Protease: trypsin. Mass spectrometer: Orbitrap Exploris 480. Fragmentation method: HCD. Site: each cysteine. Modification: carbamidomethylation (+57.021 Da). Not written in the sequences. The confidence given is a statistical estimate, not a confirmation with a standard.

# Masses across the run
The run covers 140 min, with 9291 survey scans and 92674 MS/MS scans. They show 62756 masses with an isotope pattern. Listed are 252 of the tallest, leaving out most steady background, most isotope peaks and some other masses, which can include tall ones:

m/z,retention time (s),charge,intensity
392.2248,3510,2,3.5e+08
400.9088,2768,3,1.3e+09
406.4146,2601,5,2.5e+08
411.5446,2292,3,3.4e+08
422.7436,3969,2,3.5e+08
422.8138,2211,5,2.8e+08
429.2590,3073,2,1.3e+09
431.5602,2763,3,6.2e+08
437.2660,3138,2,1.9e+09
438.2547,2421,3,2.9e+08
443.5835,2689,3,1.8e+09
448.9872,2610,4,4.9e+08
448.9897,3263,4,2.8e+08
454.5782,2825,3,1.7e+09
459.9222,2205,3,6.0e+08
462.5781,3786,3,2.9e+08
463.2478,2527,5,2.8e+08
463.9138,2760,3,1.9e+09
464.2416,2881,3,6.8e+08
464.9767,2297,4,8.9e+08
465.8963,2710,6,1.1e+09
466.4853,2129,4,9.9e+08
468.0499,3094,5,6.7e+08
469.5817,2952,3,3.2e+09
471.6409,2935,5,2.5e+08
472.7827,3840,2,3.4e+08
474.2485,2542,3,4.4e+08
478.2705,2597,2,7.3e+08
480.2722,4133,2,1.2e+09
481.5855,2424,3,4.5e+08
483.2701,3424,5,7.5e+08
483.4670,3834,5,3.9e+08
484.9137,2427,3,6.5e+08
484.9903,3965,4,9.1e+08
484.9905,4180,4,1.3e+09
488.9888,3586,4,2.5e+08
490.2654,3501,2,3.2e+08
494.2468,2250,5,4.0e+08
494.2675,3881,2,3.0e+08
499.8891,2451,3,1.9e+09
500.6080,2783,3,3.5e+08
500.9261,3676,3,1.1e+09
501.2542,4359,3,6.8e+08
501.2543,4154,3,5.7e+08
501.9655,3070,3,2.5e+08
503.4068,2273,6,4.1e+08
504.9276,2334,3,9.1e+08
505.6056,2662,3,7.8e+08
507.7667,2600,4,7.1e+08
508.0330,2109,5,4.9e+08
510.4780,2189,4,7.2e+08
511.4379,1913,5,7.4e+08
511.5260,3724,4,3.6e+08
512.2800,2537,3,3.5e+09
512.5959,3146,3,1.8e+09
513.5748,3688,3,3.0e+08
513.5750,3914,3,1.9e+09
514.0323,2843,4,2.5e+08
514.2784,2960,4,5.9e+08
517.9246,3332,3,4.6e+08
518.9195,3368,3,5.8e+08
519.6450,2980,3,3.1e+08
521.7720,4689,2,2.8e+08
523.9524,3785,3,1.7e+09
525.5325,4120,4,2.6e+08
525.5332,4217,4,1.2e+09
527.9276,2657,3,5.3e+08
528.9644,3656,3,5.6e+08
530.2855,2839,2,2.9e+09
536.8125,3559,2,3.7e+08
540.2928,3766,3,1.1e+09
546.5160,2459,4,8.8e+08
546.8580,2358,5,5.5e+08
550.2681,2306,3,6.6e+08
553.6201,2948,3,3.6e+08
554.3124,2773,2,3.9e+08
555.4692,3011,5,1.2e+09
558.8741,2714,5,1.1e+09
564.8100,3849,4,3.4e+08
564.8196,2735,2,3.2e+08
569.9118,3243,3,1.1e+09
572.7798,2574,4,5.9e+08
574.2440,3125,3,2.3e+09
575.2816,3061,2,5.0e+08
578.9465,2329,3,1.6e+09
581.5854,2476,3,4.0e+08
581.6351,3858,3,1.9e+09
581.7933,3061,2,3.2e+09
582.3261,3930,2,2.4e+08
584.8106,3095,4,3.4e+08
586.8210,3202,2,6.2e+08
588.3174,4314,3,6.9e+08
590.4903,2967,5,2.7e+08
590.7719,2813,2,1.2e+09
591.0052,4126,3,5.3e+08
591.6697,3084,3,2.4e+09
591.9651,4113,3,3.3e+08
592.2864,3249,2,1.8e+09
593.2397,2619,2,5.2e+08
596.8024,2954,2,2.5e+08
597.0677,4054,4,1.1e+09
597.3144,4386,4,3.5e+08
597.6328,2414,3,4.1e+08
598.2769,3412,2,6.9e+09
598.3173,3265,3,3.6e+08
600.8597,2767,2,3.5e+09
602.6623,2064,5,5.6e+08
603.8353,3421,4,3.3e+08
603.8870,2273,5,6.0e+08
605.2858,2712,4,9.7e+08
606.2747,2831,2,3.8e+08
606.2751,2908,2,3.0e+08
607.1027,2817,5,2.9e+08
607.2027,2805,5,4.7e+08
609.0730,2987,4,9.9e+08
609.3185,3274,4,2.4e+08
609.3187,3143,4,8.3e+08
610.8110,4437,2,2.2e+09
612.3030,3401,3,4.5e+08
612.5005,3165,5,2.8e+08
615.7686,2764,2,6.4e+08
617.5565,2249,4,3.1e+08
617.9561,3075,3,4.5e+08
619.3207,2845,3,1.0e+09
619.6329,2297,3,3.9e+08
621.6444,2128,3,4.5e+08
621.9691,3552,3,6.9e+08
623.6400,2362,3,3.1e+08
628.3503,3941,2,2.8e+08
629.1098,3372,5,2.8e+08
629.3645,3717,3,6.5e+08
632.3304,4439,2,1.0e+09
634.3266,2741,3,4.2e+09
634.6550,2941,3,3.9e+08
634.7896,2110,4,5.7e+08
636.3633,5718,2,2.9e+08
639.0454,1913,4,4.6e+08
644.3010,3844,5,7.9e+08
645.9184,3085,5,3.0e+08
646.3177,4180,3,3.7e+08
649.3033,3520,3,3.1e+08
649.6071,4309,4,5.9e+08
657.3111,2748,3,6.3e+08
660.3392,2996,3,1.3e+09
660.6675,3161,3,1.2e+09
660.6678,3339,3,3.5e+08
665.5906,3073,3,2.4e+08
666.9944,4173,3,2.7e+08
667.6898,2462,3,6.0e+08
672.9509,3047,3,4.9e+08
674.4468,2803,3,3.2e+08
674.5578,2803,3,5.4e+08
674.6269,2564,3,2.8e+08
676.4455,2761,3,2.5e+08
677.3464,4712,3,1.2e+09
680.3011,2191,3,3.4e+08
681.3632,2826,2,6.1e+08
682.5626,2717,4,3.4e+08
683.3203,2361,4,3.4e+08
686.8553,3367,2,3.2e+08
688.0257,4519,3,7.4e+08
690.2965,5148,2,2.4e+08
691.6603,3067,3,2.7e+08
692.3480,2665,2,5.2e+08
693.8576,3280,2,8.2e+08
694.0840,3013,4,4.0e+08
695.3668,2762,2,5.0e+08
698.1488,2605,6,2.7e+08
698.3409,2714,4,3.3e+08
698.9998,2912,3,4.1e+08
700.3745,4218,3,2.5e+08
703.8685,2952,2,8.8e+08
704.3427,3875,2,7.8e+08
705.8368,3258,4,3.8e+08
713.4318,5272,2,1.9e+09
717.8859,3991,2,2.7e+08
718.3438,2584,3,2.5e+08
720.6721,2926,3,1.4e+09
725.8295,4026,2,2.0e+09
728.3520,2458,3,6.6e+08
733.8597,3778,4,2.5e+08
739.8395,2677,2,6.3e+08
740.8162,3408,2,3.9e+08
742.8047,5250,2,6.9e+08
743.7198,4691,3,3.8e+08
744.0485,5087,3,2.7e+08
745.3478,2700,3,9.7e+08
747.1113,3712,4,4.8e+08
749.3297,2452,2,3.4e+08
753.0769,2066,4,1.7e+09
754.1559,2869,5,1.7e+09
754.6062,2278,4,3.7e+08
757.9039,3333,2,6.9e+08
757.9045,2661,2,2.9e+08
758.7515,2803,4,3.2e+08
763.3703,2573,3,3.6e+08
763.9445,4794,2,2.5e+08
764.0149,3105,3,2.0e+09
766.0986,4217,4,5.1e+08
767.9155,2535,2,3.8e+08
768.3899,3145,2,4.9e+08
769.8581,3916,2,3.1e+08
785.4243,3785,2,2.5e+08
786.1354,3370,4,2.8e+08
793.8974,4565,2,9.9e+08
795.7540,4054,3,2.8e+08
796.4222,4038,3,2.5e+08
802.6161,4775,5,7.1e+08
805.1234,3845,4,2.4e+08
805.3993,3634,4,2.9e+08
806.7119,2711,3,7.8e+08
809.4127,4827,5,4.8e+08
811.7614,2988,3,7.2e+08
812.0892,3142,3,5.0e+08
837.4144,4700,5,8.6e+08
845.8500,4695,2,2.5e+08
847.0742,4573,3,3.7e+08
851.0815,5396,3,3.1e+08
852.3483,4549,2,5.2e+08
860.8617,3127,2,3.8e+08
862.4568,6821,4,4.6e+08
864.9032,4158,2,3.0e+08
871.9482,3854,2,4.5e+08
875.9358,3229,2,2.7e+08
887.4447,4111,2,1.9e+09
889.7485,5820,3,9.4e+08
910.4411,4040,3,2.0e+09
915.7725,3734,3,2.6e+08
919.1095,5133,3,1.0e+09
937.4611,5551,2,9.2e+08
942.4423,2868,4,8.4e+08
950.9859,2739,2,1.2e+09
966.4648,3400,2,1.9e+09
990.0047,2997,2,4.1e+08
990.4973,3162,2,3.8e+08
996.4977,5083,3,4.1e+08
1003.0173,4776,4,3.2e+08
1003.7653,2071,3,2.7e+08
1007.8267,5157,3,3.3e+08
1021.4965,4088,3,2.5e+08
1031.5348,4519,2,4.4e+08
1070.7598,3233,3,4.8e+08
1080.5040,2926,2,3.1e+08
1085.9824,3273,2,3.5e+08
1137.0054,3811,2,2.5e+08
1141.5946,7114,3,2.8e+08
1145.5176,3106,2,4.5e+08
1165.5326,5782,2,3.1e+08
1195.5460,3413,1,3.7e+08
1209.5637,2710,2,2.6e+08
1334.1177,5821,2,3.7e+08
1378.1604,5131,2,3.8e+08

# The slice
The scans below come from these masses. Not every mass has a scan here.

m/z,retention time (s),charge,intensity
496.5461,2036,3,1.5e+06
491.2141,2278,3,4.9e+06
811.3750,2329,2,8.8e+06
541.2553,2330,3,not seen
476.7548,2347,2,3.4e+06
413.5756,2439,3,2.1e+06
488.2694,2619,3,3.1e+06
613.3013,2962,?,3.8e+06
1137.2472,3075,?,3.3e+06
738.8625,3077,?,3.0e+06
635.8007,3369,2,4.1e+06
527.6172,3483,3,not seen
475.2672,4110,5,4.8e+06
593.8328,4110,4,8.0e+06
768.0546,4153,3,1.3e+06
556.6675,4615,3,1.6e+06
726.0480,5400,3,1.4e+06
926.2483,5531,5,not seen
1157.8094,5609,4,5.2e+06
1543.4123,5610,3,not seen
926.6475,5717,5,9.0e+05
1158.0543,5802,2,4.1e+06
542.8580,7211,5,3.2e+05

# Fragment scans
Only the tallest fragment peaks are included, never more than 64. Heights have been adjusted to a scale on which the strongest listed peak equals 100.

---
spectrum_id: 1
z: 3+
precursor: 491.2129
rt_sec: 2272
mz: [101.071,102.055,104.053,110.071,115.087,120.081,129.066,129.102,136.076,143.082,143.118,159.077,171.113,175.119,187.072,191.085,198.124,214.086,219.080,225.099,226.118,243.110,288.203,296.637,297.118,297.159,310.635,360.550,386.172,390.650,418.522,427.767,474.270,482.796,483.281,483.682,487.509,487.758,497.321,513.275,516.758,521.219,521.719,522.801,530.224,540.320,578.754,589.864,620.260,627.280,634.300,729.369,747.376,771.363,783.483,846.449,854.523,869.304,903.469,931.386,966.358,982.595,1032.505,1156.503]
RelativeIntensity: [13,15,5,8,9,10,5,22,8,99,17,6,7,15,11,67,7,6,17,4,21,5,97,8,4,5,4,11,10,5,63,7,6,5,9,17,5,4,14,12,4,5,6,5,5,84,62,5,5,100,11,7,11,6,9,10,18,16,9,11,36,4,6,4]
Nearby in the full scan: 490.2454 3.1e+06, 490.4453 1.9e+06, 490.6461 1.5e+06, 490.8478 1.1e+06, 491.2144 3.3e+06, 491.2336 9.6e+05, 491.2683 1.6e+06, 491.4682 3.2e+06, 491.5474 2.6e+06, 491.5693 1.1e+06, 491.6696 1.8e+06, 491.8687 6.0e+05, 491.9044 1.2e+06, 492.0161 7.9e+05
Assigned peaks: 101.07: immonium Q, 104.05: immonium M, 110.07: immonium H, 175.12: y(1), 191.09: a(2), 219.08: b(2), 288.20: y(2), 386.17: y(9)^3+, 418.52: y(10)^3+, 474.27: y(4), 521.22: y(8)-H2O^2+, 521.72: y(8)-NH3^2+, 530.22: y(8)^2+, 578.75: y(9)^2+, 620.26: internal PPQCH, 627.28: y(10)^2+, 634.30: y(5), 771.36: y(6), 931.39: y(7), 1156.50: y(9)
Best hit: SMPPQCHCADIR (99%)

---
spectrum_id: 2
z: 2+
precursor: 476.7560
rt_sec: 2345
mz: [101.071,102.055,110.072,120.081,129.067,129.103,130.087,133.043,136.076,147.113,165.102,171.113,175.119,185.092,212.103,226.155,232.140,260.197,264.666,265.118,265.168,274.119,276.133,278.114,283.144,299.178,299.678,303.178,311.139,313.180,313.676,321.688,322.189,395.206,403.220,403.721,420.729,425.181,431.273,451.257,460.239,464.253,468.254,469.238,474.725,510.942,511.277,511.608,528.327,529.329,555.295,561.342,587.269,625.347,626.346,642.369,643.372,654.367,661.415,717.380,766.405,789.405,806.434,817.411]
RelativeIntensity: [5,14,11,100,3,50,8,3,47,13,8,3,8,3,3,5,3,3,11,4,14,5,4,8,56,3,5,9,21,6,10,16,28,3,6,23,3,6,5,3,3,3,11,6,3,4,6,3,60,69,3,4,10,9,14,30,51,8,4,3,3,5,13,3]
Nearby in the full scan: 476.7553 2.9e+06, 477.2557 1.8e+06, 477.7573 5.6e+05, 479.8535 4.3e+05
Assigned peaks: 101.07: internal AG-CO, 120.08: immonium F, 129.07: internal AG, 136.08: immonium Y, 175.12: y(1), 212.10: internal NP, 226.16: internal PK, 232.14: y(2), 264.67: y(5)^2+, 278.11: internal YN, 283.14: a(2), 303.18: y(3), 311.14: b(2), 321.69: y(6)^2+, 403.22: y(7)^2+, 425.18: b(3), 431.27: y(4), 528.33: y(5), 625.35: y(6)-NH3, 642.37: y(6)
Best hit: FYNPKAGR (99%)

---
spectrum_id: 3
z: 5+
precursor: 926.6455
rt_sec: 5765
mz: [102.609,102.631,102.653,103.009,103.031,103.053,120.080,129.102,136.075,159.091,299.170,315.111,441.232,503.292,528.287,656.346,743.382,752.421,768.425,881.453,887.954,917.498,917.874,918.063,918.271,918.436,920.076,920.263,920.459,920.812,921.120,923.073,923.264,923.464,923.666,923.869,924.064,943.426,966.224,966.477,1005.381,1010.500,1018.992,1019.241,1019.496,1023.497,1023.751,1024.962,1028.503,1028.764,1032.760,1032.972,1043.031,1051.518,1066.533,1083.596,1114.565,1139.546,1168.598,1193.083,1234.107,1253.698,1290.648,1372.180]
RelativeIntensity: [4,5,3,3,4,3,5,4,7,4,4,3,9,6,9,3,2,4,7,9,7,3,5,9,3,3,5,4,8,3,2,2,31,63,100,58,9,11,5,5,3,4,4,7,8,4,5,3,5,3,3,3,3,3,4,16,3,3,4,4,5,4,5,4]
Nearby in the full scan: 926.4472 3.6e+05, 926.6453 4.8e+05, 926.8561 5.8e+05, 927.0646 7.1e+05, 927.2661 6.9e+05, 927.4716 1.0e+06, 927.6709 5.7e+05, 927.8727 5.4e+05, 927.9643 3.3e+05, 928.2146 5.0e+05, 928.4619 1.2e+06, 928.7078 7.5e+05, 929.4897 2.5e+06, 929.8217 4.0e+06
Assigned peaks: 120.08: immonium F, 136.08: immonium Y, 441.23: y(7)^2+, 528.29: y(4), 656.35: y(5), 881.45: y(7), 943.43: y(16)^2+, 966.48: b(26)^3+, 1010.50: y(8), 1024.96: y(17)^2+, 1066.53: b(19)^2+, 1139.55: y(9), 1168.60: b(21)^2+, 1234.11: b(22)^2+, 1290.65: b(23)^2+, 1372.18: b(24)^2+
Best hit: RPSYTN(deam)GPQEIYIQQGKGIFGMIYPGCPSTFEEPQQPQQR at M+1 (85%)

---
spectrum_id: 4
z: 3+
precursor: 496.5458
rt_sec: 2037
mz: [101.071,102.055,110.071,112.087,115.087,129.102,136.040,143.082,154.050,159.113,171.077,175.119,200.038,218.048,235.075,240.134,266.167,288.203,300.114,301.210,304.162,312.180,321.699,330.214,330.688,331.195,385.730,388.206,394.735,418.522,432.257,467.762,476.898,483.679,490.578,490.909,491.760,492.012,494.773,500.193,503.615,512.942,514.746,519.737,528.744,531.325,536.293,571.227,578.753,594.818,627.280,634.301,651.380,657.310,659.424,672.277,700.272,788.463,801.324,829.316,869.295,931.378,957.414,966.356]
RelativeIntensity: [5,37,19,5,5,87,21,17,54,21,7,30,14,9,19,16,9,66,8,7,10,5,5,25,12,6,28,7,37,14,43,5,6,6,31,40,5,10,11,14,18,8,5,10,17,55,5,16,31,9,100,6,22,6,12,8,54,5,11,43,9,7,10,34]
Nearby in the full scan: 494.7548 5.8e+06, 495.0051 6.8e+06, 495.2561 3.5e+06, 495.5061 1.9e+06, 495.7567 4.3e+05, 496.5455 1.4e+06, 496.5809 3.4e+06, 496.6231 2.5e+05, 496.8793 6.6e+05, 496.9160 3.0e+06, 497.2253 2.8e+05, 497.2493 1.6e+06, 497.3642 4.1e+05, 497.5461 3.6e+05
Relative to scan 1, the neutral mass is about 16.00 Da heavier. Recurring here: scan 1's y(1), y(2), y(5), y(9)^2+, y(10)^2+ and y(10)^3+. Shifted by that mass: scan 1's b(2) to 235.08.
Assigned peaks: 101.07: immonium Q, 110.07: immonium H, 112.09: immonium R-NH3, 171.08: b(2)-CH4SO, 175.12: y(1), 235.08: b(2), 288.20: y(2), 418.52: y(10)^3+, 578.75: y(9)^2+, 627.28: y(10)^2+, 634.30: y(5)
Best hit: SM(ox)PPQCHCADIR (99%)

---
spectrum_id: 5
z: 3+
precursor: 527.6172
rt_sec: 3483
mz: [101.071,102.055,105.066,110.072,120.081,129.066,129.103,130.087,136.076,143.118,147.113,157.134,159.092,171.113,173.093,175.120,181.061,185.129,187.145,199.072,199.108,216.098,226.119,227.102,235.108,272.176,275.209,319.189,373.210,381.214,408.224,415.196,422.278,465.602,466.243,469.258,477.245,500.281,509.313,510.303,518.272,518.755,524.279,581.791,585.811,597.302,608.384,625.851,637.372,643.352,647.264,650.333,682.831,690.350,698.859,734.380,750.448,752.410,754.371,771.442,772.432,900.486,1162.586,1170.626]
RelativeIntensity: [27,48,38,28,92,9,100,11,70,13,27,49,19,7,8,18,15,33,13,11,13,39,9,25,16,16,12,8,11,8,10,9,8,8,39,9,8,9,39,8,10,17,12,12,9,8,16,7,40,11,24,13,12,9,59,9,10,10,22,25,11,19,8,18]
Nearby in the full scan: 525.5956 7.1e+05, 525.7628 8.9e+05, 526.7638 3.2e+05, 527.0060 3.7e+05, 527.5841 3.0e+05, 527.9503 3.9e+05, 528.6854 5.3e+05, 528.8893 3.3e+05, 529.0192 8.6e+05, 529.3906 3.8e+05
Assigned peaks: 101.07: immonium Q, 102.06: immonium E, 120.08: immonium F, 129.10: y(1)-H2O, 130.09: y(1)-NH3, 136.08: immonium Y, 147.11: y(1), 157.13: a(2), 185.13: b(2), 216.10: internal GAS, 275.21: y(2), 319.19: y(6)^2+, 422.28: y(3), 466.24: y(12)^3+, 509.31: y(4), 585.81: y(10)^2+, 637.37: y(6), 650.33: y(11)^2+, 690.35: y(12)-NH3^2+, 698.86: y(12)^2+, 734.38: y(13)^2+, 750.45: y(7), 1170.63: y(10)
Best hit: LAPEYEQLGASFKK (99%)

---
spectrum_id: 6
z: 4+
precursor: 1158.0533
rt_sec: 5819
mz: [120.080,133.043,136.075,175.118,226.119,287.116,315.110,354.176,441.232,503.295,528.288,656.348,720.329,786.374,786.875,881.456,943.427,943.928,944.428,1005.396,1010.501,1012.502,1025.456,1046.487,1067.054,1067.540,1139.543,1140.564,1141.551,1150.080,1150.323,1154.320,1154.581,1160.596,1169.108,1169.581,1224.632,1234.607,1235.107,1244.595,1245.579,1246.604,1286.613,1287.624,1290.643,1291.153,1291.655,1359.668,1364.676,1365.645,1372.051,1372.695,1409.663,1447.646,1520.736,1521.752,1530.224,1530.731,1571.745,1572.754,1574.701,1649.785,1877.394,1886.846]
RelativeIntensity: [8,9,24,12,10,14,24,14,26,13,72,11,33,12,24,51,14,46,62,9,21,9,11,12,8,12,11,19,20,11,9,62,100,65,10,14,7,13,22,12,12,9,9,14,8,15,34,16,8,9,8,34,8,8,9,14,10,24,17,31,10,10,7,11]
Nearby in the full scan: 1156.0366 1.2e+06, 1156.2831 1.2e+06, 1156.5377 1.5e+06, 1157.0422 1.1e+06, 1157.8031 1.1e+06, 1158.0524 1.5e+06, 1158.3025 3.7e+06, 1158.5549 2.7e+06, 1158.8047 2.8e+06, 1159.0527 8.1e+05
Assigned peaks: 120.08: immonium F, 133.04: immonium C(cam), 136.08: immonium Y, 175.12: y(1), 315.11: internal PGC, 354.18: internal PQQ, 441.23: y(7)^2+, 528.29: y(4), 656.35: y(5), 720.33: b(6), 786.37: y(13)^2+, 881.46: y(7), 943.43: y(16)^2+, 1010.50: y(8), 1139.54: y(9), 1140.56: b(20)^2+, 1234.61: b(22)^2+, 1235.11: b(22)^2+ isotope, 1244.60: b(11), 1286.61: y(10), 1287.62: y(10) isotope, 1291.15: b(23)^2+, 1291.66: b(23)^2+ isotope, 1520.74: b(13), 1521.75: b(13) isotope, 1571.75: y(13), 1572.75: y(13) isotope, 1649.79: b(14)
Best hit: RPSYTN(deam)GPQEIYIQ(deam)QGKGIFGMIYPGCPSTFEEPQQPQQR (70%); alternatively RPSYTN(deam)GPQEIYIQQ(deam)GKGIFGMIYPGCPSTFEEPQQPQQR (10%); alternatively RPSYTN(deam)GPQ(deam)EIYIQQGKGIFGMIYPGCPSTFEEPQQPQQR (5%)
These differ only in where the modification sits.

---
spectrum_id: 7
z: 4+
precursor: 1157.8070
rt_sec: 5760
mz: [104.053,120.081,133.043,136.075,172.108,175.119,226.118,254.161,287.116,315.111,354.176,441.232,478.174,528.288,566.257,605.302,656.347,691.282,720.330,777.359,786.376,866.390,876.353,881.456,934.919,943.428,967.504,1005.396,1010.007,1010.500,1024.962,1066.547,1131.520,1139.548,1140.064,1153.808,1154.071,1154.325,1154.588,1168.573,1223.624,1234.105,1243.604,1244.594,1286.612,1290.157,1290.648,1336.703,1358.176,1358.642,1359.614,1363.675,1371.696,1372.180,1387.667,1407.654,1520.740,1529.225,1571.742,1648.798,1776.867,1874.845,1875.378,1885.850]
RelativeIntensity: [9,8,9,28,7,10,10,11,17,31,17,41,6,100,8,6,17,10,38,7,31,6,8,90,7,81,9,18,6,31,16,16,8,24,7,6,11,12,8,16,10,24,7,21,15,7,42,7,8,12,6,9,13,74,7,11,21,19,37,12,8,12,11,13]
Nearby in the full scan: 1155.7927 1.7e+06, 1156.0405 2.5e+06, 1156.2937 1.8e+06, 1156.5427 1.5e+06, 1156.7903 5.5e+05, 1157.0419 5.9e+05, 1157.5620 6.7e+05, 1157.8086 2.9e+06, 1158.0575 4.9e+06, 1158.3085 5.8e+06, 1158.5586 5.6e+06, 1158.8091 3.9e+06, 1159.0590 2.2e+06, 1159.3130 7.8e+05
Assigned peaks: 104.05: immonium M, 120.08: immonium F, 133.04: immonium C(cam), 136.08: immonium Y, 175.12: y(1), 226.12: internal PQ, 254.16: b(2), 315.11: internal PGC, 354.18: internal PQQ, 441.23: y(7)^2+, 478.17: internal YPGC, 528.29: y(4), 566.26: b(10)^2+, 605.30: b(5), 656.35: y(5), 720.33: b(6), 777.36: b(7), 786.38: y(13)^2+, 866.39: y(14)^2+, 881.46: y(7), 934.92: y(16)-NH3^2+, 943.43: y(16)^2+, 1010.01: b(18)^2+, 1010.50: y(8), 1024.96: y(17)^2+, 1066.55: b(19)^2+, 1139.55: y(9), 1140.06: b(20)^2+, 1168.57: b(21)^2+, 1234.11: b(22)^2+, 1244.59: b(11), 1286.61: y(10), 1290.65: b(23)^2+, 1363.68: b(24)-NH3^2+, 1372.18: b(24)^2+, 1387.67: y(11), 1407.65: b(12), 1520.74: b(13), 1529.23: b(27)^2+, 1571.74: y(13), 1648.80: b(14), 1776.87: b(15), 1885.85: y(16)
Best hit: RPSYTN(deam)GPQEIYIQQGKGIFGMIYPGCPSTFEEPQQPQQR (98%)

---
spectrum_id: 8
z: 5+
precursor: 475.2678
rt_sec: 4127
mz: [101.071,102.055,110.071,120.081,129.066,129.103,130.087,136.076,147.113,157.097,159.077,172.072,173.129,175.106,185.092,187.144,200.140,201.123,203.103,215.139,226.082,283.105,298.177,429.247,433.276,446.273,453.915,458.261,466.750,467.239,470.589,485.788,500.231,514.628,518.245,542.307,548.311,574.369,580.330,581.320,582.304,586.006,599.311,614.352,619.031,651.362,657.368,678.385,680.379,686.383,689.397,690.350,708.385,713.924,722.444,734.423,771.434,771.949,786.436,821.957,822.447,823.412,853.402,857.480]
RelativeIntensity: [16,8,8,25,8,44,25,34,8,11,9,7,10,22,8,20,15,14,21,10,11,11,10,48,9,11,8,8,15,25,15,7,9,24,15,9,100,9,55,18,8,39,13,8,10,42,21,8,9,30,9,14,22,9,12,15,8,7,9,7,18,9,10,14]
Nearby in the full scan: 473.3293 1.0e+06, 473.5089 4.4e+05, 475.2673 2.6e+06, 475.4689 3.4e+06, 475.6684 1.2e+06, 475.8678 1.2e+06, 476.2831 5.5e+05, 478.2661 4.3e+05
Assigned peaks: 102.06: immonium E, 173.13: internal LS-CO, 175.11: a(2), 185.09: b(2)-H2O, 187.14: internal TL-CO, 200.14: internal AK, 201.12: internal LS, 203.10: b(2), 215.14: internal TL, 298.18: b(3)-H2O, 429.25: y(8)^2+, 446.27: y(4), 485.79: y(9)^2+, 500.23: b(5)-H2O, 514.63: y(14)^3+, 518.25: b(5), 548.31: y(15)^3+, 574.37: y(5), 586.01: y(16)^3+, 599.31: b(6)-H2O, 614.35: y(11)^2+, 619.03: y(17)^3+, 657.37: y(18)^3+, 686.38: y(19)^3+, 689.40: y(6), 713.92: y(13)^2+, 771.43: y(14)^2+, 821.96: y(15)^2+, 857.48: y(8)
Best hit: TTLSDVLTDAKEKLPADKAVTR (99%)

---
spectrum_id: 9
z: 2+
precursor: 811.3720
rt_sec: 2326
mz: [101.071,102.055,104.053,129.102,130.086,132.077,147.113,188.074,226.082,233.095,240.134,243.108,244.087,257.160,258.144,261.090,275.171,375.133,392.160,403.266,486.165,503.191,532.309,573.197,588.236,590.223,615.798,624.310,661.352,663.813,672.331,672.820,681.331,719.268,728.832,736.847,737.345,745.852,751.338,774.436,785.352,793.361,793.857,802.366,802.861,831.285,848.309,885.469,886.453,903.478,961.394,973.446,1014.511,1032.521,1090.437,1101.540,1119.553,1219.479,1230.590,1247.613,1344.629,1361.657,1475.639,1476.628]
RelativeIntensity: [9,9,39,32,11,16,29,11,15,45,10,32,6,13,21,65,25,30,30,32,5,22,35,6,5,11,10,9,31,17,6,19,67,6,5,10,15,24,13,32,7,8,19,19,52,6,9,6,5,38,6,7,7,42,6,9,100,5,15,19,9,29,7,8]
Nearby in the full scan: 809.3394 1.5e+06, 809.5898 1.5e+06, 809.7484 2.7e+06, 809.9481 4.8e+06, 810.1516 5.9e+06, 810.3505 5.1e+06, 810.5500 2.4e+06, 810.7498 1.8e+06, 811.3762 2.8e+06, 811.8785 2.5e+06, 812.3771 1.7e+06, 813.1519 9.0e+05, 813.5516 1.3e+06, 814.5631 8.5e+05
Assigned peaks: 101.07: immonium Q, 102.06: immonium E, 104.05: immonium M, 129.10: y(1)-H2O, 130.09: y(1)-NH3, 147.11: y(1), 233.10: a(2), 243.11: internal NQ, 257.16: y(2)-H2O, 258.14: y(2)-NH3, 261.09: b(2), 275.17: y(2), 375.13: b(3), 403.27: y(3), 486.17: b(4)-NH3, 503.19: b(4), 532.31: y(4), 573.20: b(5)-NH3, 590.22: b(5), 615.80: y(10)-NH3^2+, 624.31: y(10)^2+, 661.35: y(5), 672.33: y(11)-H2O^2+, 672.82: y(11)-NH3^2+, 681.33: y(11)^2+, 719.27: b(6), 736.85: y(12)-H2O^2+, 737.35: y(12)-NH3^2+, 745.85: y(12)^2+, 774.44: y(6), 802.37: parent-H2O^2+, 802.86: parent-NH3^2+, 831.29: b(7)-NH3, 848.31: b(7), 885.47: y(7)-H2O, 886.45: y(7)-NH3, 903.48: y(7), 961.39: b(8), 1014.51: y(8)-H2O, 1032.52: y(8), 1090.44: b(9), 1101.54: y(9)-H2O, 1119.55: y(9), 1219.48: b(10), 1230.59: y(10)-NH3, 1247.61: y(10), 1344.63: y(11)-NH3, 1361.66: y(11), 1475.64: b(12)
Best hit: MENQSEELEEKQK (99%)

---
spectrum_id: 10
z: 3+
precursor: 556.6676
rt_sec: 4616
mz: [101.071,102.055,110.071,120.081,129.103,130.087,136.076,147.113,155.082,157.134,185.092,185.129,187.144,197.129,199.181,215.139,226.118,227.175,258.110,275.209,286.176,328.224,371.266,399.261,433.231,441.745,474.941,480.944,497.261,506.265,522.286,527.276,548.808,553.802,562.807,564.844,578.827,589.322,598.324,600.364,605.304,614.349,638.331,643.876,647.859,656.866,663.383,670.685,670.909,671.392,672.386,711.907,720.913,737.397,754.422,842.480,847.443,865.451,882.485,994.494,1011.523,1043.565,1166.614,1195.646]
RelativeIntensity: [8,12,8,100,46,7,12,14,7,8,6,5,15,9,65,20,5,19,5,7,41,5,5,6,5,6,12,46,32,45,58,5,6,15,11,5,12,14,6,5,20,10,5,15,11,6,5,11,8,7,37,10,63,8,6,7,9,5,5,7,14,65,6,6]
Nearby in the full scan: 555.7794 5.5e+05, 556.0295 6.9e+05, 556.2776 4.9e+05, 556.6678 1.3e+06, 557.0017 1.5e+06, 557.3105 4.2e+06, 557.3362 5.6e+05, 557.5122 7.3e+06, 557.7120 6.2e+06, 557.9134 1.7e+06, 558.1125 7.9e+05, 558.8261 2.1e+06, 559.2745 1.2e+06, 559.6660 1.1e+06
Assigned peaks: 102.06: immonium E, 120.08: immonium F, 199.18: a(2), 226.12: y(3)^2+, 227.18: b(2), 286.18: internal TLA, 328.22: b(3), 399.26: internal ITLA, 522.29: y(9)^2+, 578.83: y(10)^2+, 605.30: y(5), 614.35: y(11)^2+, 847.44: y(7), 1043.57: y(9)
Best hit: LITLAIPVNKPGRFE (99%)

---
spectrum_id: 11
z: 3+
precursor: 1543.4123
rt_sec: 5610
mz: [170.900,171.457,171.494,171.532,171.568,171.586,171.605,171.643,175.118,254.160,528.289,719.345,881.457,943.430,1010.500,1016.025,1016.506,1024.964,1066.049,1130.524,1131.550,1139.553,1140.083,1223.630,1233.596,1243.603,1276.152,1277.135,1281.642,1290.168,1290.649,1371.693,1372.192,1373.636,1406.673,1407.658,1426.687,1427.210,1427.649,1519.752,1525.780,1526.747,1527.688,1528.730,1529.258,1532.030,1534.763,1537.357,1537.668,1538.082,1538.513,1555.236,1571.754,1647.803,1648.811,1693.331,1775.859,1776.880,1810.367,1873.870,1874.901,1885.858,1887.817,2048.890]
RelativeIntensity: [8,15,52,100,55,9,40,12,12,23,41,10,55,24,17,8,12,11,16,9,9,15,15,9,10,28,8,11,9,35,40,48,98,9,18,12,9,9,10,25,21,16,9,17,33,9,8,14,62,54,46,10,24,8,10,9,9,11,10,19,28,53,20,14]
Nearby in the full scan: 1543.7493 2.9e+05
Assigned peaks: 175.12: y(1), 254.16: b(2), 528.29: y(4), 719.35: b(6), 881.46: y(7), 943.43: y(16)^2+, 1010.50: y(8), 1024.96: y(17)^2+, 1066.05: b(19)^2+, 1130.52: b(10), 1139.55: y(9), 1233.60: b(22)^2+, 1243.60: b(11), 1281.64: b(23)-NH3^2+, 1290.17: b(23)^2+, 1371.69: b(24)^2+, 1372.19: b(24)^2+ isotope, 1406.67: b(12), 1426.69: y(25)^2+, 1519.75: b(13), 1528.73: b(27)^2+, 1571.75: y(13), 1647.80: b(14), 1648.81: b(14) isotope, 1775.86: b(15), 1873.87: b(33)^2+, 1885.86: y(16), 2048.89: y(17)
Best hit: RPSYTNGPQEIYIQQGKGIFGMIYPGCPSTFEEPQQPQQR at M+1 (90%)

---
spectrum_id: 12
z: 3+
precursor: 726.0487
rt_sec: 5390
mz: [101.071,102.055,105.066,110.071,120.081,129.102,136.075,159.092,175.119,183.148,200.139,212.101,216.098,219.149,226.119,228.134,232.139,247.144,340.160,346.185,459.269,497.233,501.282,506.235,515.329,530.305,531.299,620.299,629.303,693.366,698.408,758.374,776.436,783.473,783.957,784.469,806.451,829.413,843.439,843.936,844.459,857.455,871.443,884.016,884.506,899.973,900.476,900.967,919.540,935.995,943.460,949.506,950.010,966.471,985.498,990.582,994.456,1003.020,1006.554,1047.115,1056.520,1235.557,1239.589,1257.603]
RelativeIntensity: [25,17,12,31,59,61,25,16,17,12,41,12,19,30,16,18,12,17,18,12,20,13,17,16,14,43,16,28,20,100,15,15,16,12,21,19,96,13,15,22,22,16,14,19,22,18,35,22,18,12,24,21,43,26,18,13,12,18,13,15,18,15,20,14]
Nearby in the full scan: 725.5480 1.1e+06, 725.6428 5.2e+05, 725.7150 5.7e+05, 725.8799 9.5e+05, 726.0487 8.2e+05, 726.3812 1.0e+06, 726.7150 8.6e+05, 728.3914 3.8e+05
Assigned peaks: 110.07: immonium H, 120.08: immonium F, 136.08: immonium Y, 175.12: y(1), 200.14: internal NL-CO, 219.15: a(2), 228.13: internal NL, 232.14: y(2), 247.14: b(2), 346.19: y(3), 459.27: y(4), 530.31: y(5), 620.30: b(11)-H2O^2+, 629.30: b(11)^2+, 693.37: y(6), 758.37: b(6), 806.45: y(7), 871.44: b(7), 919.54: y(8), 985.50: b(8), 1006.55: y(9), 1056.52: b(9), 1239.59: b(11)-H2O, 1257.60: b(11)
Best hit: FVPHYNLNANSIIYALNGR (99%)

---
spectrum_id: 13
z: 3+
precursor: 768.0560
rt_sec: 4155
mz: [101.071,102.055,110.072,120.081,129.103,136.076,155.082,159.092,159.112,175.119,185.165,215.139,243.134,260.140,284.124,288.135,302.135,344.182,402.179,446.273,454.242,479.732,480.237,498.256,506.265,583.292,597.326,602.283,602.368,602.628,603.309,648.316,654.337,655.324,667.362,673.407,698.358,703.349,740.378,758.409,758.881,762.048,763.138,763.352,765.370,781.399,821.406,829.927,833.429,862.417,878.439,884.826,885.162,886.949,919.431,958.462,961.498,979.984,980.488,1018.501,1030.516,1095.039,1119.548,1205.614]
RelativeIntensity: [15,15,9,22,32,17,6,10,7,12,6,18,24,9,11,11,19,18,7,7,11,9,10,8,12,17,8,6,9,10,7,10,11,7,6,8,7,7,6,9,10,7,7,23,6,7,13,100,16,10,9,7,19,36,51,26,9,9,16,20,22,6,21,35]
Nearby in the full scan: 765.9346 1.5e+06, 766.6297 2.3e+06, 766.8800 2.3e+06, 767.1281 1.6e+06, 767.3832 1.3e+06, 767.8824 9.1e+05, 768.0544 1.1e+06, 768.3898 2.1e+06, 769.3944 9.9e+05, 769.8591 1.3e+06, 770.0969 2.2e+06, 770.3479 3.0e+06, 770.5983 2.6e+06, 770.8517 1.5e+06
Assigned peaks: 101.07: immonium Q, 102.06: immonium E, 120.08: immonium F, 159.09: immonium W, 175.12: y(1), 215.14: a(2), 243.13: b(2), 260.14: internal TW-CO, 288.14: internal TW, 344.18: b(3), 402.18: internal TWN, 446.27: y(4), 454.24: internal PNNK, 602.37: y(6), 603.31: y(11)^2+, 667.36: y(12)^2+, 673.41: y(7), 762.05: parent-H2O^3+, 781.40: y(14)^2+, 821.41: y(15)-NH3^2+, 829.93: y(15)^2+, 833.43: y(8), 878.44: y(16)-NH3^2+, 886.95: y(16)^2+, 961.50: y(9), 979.98: y(17)^2+, 980.49: y(17)^2+ isotope, 1030.52: y(18)^2+, 1095.04: y(19)^2+, 1205.61: y(11)
Best hit: IETWNPNNKPFQCAGVALSR (99%)

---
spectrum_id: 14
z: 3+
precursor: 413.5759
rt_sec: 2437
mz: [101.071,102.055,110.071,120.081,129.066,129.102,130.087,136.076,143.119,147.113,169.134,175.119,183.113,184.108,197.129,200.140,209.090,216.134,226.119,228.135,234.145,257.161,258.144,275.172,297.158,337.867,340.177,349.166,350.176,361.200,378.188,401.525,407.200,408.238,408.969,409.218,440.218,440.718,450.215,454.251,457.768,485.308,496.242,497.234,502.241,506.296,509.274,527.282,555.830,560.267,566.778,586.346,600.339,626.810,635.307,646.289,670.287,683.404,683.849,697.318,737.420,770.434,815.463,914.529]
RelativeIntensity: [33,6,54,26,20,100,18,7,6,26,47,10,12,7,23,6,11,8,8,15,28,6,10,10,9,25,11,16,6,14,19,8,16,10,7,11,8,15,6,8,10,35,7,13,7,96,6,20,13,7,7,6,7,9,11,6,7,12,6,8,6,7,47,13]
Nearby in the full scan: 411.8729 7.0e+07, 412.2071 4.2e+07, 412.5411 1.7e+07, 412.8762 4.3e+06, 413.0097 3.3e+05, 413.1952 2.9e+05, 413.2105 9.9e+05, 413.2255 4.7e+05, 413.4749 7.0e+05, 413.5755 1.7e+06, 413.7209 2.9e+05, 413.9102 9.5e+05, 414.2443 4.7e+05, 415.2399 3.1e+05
Assigned peaks: 101.07: a(2), 129.07: b(2), 129.10: y(1)-H2O, 130.09: y(1)-NH3, 147.11: y(1), 200.14: a(3), 228.14: b(3), 257.16: y(2)-H2O, 258.14: y(2)-NH3, 275.17: y(2), 337.87: y(9)^3+, 408.24: y(7)^2+, 457.77: y(8)^2+, 485.31: y(4), 506.30: y(9)^2+, 527.28: internal PVSKD, 555.83: y(10)^2+, 600.34: y(5), 815.46: y(7), 914.53: y(8)
Best hit: GAVPVSKDPIQK (99%)

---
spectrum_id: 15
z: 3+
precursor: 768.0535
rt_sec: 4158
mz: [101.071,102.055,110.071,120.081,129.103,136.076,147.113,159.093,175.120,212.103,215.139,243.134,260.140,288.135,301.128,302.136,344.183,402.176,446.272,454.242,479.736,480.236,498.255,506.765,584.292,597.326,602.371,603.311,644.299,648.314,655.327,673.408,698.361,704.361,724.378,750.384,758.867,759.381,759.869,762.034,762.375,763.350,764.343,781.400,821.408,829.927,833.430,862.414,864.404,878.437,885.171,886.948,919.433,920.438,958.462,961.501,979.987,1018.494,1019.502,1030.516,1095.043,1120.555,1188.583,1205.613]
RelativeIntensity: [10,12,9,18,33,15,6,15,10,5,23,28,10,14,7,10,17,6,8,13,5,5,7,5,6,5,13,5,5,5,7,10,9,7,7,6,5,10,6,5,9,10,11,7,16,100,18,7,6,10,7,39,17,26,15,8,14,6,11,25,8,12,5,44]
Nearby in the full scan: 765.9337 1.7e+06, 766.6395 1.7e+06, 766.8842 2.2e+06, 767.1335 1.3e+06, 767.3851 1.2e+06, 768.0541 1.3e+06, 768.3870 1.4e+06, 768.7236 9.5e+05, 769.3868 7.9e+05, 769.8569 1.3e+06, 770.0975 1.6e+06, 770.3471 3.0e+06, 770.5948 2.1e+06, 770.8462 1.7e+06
The same precursor as scan 13 and at about the same time. The peaks in common include that scan's y(11), y(11)^2+, y(14)^2+, y(15)^2+, y(16)^2+, y(17)^2+, y(18)^2+ and y(19)^2+.
Assigned peaks: 101.07: immonium Q, 102.06: immonium E, 120.08: immonium F, 159.09: immonium W, 175.12: y(1), 212.10: internal NP, 215.14: a(2), 243.13: b(2), 260.14: internal TW-CO, 288.14: internal TW, 301.13: internal WN, 344.18: b(3), 402.18: internal TWN, 446.27: y(4), 454.24: internal PNNK, 602.37: y(6), 603.31: y(11)^2+, 644.30: b(5), 673.41: y(7), 698.36: internal PNNKPF, 724.38: y(13)^2+, 762.38: parent-NH3^3+, 781.40: y(14)^2+, 821.41: y(15)-NH3^2+, 829.93: y(15)^2+, 833.43: y(8), 878.44: y(16)-NH3^2+, 886.95: y(16)^2+, 920.44: b(16)-NH3^2+, 961.50: y(9), 979.99: y(17)^2+, 1030.52: y(18)^2+, 1095.04: y(19)^2+, 1188.58: y(11)-NH3, 1205.61: y(11)
Best hit: IETWNPNNKPFQCAGVALSR (99%)

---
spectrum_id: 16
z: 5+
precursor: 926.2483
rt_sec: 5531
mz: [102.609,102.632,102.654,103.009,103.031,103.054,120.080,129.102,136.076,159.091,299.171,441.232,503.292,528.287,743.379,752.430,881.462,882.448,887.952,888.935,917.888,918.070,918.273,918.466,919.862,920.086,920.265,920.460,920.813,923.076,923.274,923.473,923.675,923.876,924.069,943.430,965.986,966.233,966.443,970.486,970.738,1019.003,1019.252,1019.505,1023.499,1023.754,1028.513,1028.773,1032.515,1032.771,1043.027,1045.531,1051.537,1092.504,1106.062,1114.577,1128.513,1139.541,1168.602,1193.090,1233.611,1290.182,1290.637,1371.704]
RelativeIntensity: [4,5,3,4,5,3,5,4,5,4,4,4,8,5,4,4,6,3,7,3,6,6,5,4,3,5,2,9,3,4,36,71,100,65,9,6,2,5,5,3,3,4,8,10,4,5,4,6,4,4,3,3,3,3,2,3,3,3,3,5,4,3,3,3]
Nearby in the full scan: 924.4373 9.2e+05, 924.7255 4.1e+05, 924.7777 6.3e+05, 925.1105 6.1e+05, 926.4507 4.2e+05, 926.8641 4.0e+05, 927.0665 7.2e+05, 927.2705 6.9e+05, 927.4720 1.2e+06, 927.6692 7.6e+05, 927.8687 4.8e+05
Against scan 7, this peptide measures about 0.99 Da lighter. Shared peaks include that scan's y(4), y(7), y(7)^2+, y(9) and y(16)^2+. Moved by the same mass, divided by the ion's charge: scan 7's b(22)^2+ to 1233.61, b(24)^2+ to 1371.70.
Assigned peaks: 120.08: immonium F, 136.08: immonium Y, 441.23: y(7)^2+, 528.29: y(4), 881.46: y(7), 943.43: y(16)^2+, 1019.51: b(27)^3+, 1139.54: y(9), 1233.61: b(22)^2+, 1290.18: b(23)^2+, 1371.70: b(24)^2+
Best hit: RPSYTNGPQEIYIQQGKGIFGMIYPGCPSTFEEPQQPQQR (60%)

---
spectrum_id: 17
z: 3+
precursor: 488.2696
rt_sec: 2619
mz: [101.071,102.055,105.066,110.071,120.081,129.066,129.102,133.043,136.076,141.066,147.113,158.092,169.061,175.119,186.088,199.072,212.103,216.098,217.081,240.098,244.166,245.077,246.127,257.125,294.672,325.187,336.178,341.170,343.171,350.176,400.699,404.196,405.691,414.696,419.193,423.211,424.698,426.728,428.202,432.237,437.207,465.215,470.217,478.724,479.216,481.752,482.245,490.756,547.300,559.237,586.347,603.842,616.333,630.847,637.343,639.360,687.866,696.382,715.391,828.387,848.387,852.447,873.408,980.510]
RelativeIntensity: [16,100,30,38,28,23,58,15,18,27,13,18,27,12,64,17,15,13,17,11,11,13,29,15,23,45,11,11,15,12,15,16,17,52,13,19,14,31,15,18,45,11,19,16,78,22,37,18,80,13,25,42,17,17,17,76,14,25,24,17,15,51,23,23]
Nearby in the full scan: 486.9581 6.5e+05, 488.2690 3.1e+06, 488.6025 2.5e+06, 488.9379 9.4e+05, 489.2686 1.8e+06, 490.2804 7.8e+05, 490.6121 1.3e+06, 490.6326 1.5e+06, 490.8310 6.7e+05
Assigned peaks: 101.07: immonium Q, 102.06: immonium E, 110.07: immonium H, 129.10: y(1)-H2O, 147.11: y(1), 158.09: a(2), 169.06: b(2)-NH3, 186.09: b(2), 240.10: b(3)-NH3, 244.17: y(2), 257.13: b(3), 426.73: y(6)^2+, 481.75: y(7)-H2O^2+, 482.25: y(7)-NH3^2+, 490.76: y(7)^2+, 547.30: y(8)^2+, 586.35: y(4), 603.84: y(9)^2+, 630.85: y(10)-NH3^2+, 639.36: y(10)^2+, 687.87: y(11)-NH3^2+, 696.38: y(11)^2+, 715.39: y(5), 852.45: y(6), 980.51: y(7)
Best hit: ANALIQHEWRPK (99%)

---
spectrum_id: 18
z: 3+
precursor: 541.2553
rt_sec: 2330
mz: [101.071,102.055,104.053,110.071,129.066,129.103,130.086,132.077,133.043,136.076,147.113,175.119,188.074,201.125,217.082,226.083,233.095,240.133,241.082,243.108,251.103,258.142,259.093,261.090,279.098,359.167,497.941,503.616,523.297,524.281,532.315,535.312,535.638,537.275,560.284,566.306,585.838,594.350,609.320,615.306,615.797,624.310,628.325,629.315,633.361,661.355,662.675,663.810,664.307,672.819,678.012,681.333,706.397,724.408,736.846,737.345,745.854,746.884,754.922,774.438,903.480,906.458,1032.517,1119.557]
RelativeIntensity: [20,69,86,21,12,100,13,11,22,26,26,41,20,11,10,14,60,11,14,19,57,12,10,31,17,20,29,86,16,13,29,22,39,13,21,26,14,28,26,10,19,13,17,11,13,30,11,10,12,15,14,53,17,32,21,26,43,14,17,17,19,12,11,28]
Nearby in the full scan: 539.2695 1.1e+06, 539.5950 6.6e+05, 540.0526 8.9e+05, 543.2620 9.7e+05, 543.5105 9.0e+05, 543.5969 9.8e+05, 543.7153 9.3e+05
Same neutral mass as scan 9, in a different charge state and at about the same time. Shared peaks include scan 9's y(5), y(6), y(7), y(8), y(9), y(10)^2+, y(11)^2+ and y(12)^2+.
Assigned peaks: 101.07: immonium Q, 102.06: immonium E, 104.05: immonium M, 129.10: y(1)-H2O, 130.09: y(1)-NH3, 147.11: y(1), 233.10: a(2), 258.14: y(2)-NH3, 261.09: b(2), 532.32: y(4), 560.28: y(9)^2+, 615.31: y(10)-H2O^2+, 615.80: y(10)-NH3^2+, 624.31: y(10)^2+, 661.36: y(5), 672.82: y(11)-NH3^2+, 681.33: y(11)^2+, 736.85: y(12)-H2O^2+, 737.35: y(12)-NH3^2+, 745.85: y(12)^2+, 774.44: y(6), 903.48: y(7), 1032.52: y(8), 1119.56: y(9)
Best hit: MENQSEELEEKQK (99%)

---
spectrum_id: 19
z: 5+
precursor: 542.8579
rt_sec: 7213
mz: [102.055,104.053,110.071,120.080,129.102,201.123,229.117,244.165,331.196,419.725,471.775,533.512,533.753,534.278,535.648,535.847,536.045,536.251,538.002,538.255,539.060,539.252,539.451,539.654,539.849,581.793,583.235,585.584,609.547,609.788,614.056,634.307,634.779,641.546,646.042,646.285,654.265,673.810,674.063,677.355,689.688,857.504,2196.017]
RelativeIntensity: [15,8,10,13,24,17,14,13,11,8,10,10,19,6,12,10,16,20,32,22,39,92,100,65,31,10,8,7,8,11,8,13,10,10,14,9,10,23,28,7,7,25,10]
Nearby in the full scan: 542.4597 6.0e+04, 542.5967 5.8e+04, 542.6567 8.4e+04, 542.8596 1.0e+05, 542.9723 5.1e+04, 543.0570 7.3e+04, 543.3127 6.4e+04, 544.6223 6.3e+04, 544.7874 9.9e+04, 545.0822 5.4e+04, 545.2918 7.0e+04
Assigned peaks: none made
Best hit: no reliable match

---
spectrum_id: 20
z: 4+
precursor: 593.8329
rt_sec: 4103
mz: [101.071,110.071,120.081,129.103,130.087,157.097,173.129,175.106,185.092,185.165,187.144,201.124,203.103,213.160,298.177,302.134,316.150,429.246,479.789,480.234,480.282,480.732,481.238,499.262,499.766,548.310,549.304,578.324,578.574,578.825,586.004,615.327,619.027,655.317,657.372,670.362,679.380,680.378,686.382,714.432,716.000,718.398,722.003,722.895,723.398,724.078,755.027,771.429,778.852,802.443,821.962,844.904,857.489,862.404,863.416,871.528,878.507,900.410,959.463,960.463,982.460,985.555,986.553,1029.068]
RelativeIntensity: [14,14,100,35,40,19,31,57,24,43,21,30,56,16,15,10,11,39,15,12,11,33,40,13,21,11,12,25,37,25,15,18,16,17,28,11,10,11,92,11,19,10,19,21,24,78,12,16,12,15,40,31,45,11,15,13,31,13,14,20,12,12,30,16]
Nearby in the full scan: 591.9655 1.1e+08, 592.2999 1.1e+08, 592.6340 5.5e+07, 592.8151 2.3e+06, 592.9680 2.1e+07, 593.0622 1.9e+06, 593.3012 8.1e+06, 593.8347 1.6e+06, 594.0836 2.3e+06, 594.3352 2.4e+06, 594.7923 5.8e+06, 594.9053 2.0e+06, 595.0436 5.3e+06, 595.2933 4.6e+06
The same neutral mass as scan 8, in a different charge state and at about the same time. Shared peaks include that scan's y(8)^2+, y(14)^2+, y(15)^2+, y(15)^3+, y(16)^3+, y(17)^3+, y(18)^3+ and y(19)^3+.
Assigned peaks: 175.11: a(2), 185.09: b(2)-H2O, 203.10: b(2), 298.18: b(3)-H2O, 302.13: internal SDV, 316.15: internal LSD, 429.25: y(8)^2+, 548.31: y(15)^3+, 586.00: y(16)^3+, 619.03: y(17)^3+, 657.37: y(18)^3+, 686.38: y(19)^3+, 724.08: y(20)^3+, 771.43: y(14)^2+, 821.96: y(15)^2+, 857.49: y(8), 878.51: y(16)^2+, 985.56: y(18)^2+, 1029.07: y(19)^2+
Best hit: TTLSDVLTDAKEKLPADKAVTR (90%)

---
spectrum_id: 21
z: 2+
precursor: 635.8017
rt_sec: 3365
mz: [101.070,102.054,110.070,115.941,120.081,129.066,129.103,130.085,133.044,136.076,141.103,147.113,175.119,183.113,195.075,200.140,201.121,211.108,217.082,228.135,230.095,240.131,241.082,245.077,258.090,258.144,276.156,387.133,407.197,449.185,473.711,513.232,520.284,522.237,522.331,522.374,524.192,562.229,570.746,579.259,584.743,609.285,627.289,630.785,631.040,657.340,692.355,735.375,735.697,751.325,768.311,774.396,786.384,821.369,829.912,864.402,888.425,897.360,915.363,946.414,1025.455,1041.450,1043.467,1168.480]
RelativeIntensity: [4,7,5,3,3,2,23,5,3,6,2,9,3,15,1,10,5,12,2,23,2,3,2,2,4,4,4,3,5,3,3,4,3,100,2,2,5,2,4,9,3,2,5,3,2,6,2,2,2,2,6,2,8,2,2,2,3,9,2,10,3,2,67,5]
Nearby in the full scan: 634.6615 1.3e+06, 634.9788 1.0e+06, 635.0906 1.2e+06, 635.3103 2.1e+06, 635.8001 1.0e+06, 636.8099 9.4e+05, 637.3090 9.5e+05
Assigned peaks: 102.05: immonium E, 110.07: immonium H, 129.10: y(1)-H2O, 130.09: y(1)-NH3, 133.04: immonium C(cam), 147.11: y(1), 200.14: a(2), 211.11: b(2)-NH3, 228.14: b(2), 230.10: internal PC-CO, 258.09: internal PC, 258.14: y(2)-H2O, 276.16: y(2), 387.13: internal PCE, 407.20: y(3), 473.71: y(7)^2+, 513.23: y(8)-H2O^2+, 520.28: y(4), 522.24: y(8)^2+, 524.19: internal PCEH, 570.75: y(9)-NH3^2+, 579.26: y(9)^2+, 627.29: parent-NH3^2+, 657.34: y(5), 751.33: b(6), 786.38: y(6), 864.40: b(7), 946.41: y(7), 1025.46: y(8)-H2O, 1043.47: y(8)
Best hit: LNPCEHIMEK (99%)

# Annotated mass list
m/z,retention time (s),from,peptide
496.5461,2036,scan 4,SM(ox)PPQCHCADIR
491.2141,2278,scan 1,SMPPQCHCADIR
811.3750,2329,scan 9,MENQSEELEEKQK
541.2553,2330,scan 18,MENQSEELEEKQK
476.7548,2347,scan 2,FYNPKAGR
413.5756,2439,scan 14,GAVPVSKDPIQK
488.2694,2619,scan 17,ANALIQHEWRPK
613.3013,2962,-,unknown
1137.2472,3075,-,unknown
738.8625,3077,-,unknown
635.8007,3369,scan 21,LNPCEHIMEK
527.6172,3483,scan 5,LAPEYEQLGASFKK
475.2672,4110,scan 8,TTLSDVLTDAKEKLPADKAVTR
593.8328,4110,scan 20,TTLSDVLTDAKEKLPADKAVTR
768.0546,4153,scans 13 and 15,IETWNPNNKPFQCAGVALSR
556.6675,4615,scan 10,LITLAIPVNKPGRFE
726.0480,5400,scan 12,FVPHYNLNANSIIYALNGR
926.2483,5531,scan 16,RPSYTNGPQEIYIQQGKGIFGMIYPGCPSTFEEPQQPQQR (uncertain)
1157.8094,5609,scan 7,RPSYTN(deam)GPQEIYIQQGKGIFGMIYPGCPSTFEEPQQPQQR
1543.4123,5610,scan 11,RPSYTNGPQEIYIQQGKGIFGMIYPGCPSTFEEPQQPQQR at M+1
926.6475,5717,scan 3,RPSYTN(deam)GPQEIYIQQGKGIFGMIYPGCPSTFEEPQQPQQR at M+1
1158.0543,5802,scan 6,RPSYTN(deam)GPQEIYIQ(deam)QGKGIFGMIYPGCPSTFEEPQQPQQR (site uncertain)
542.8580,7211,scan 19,unknown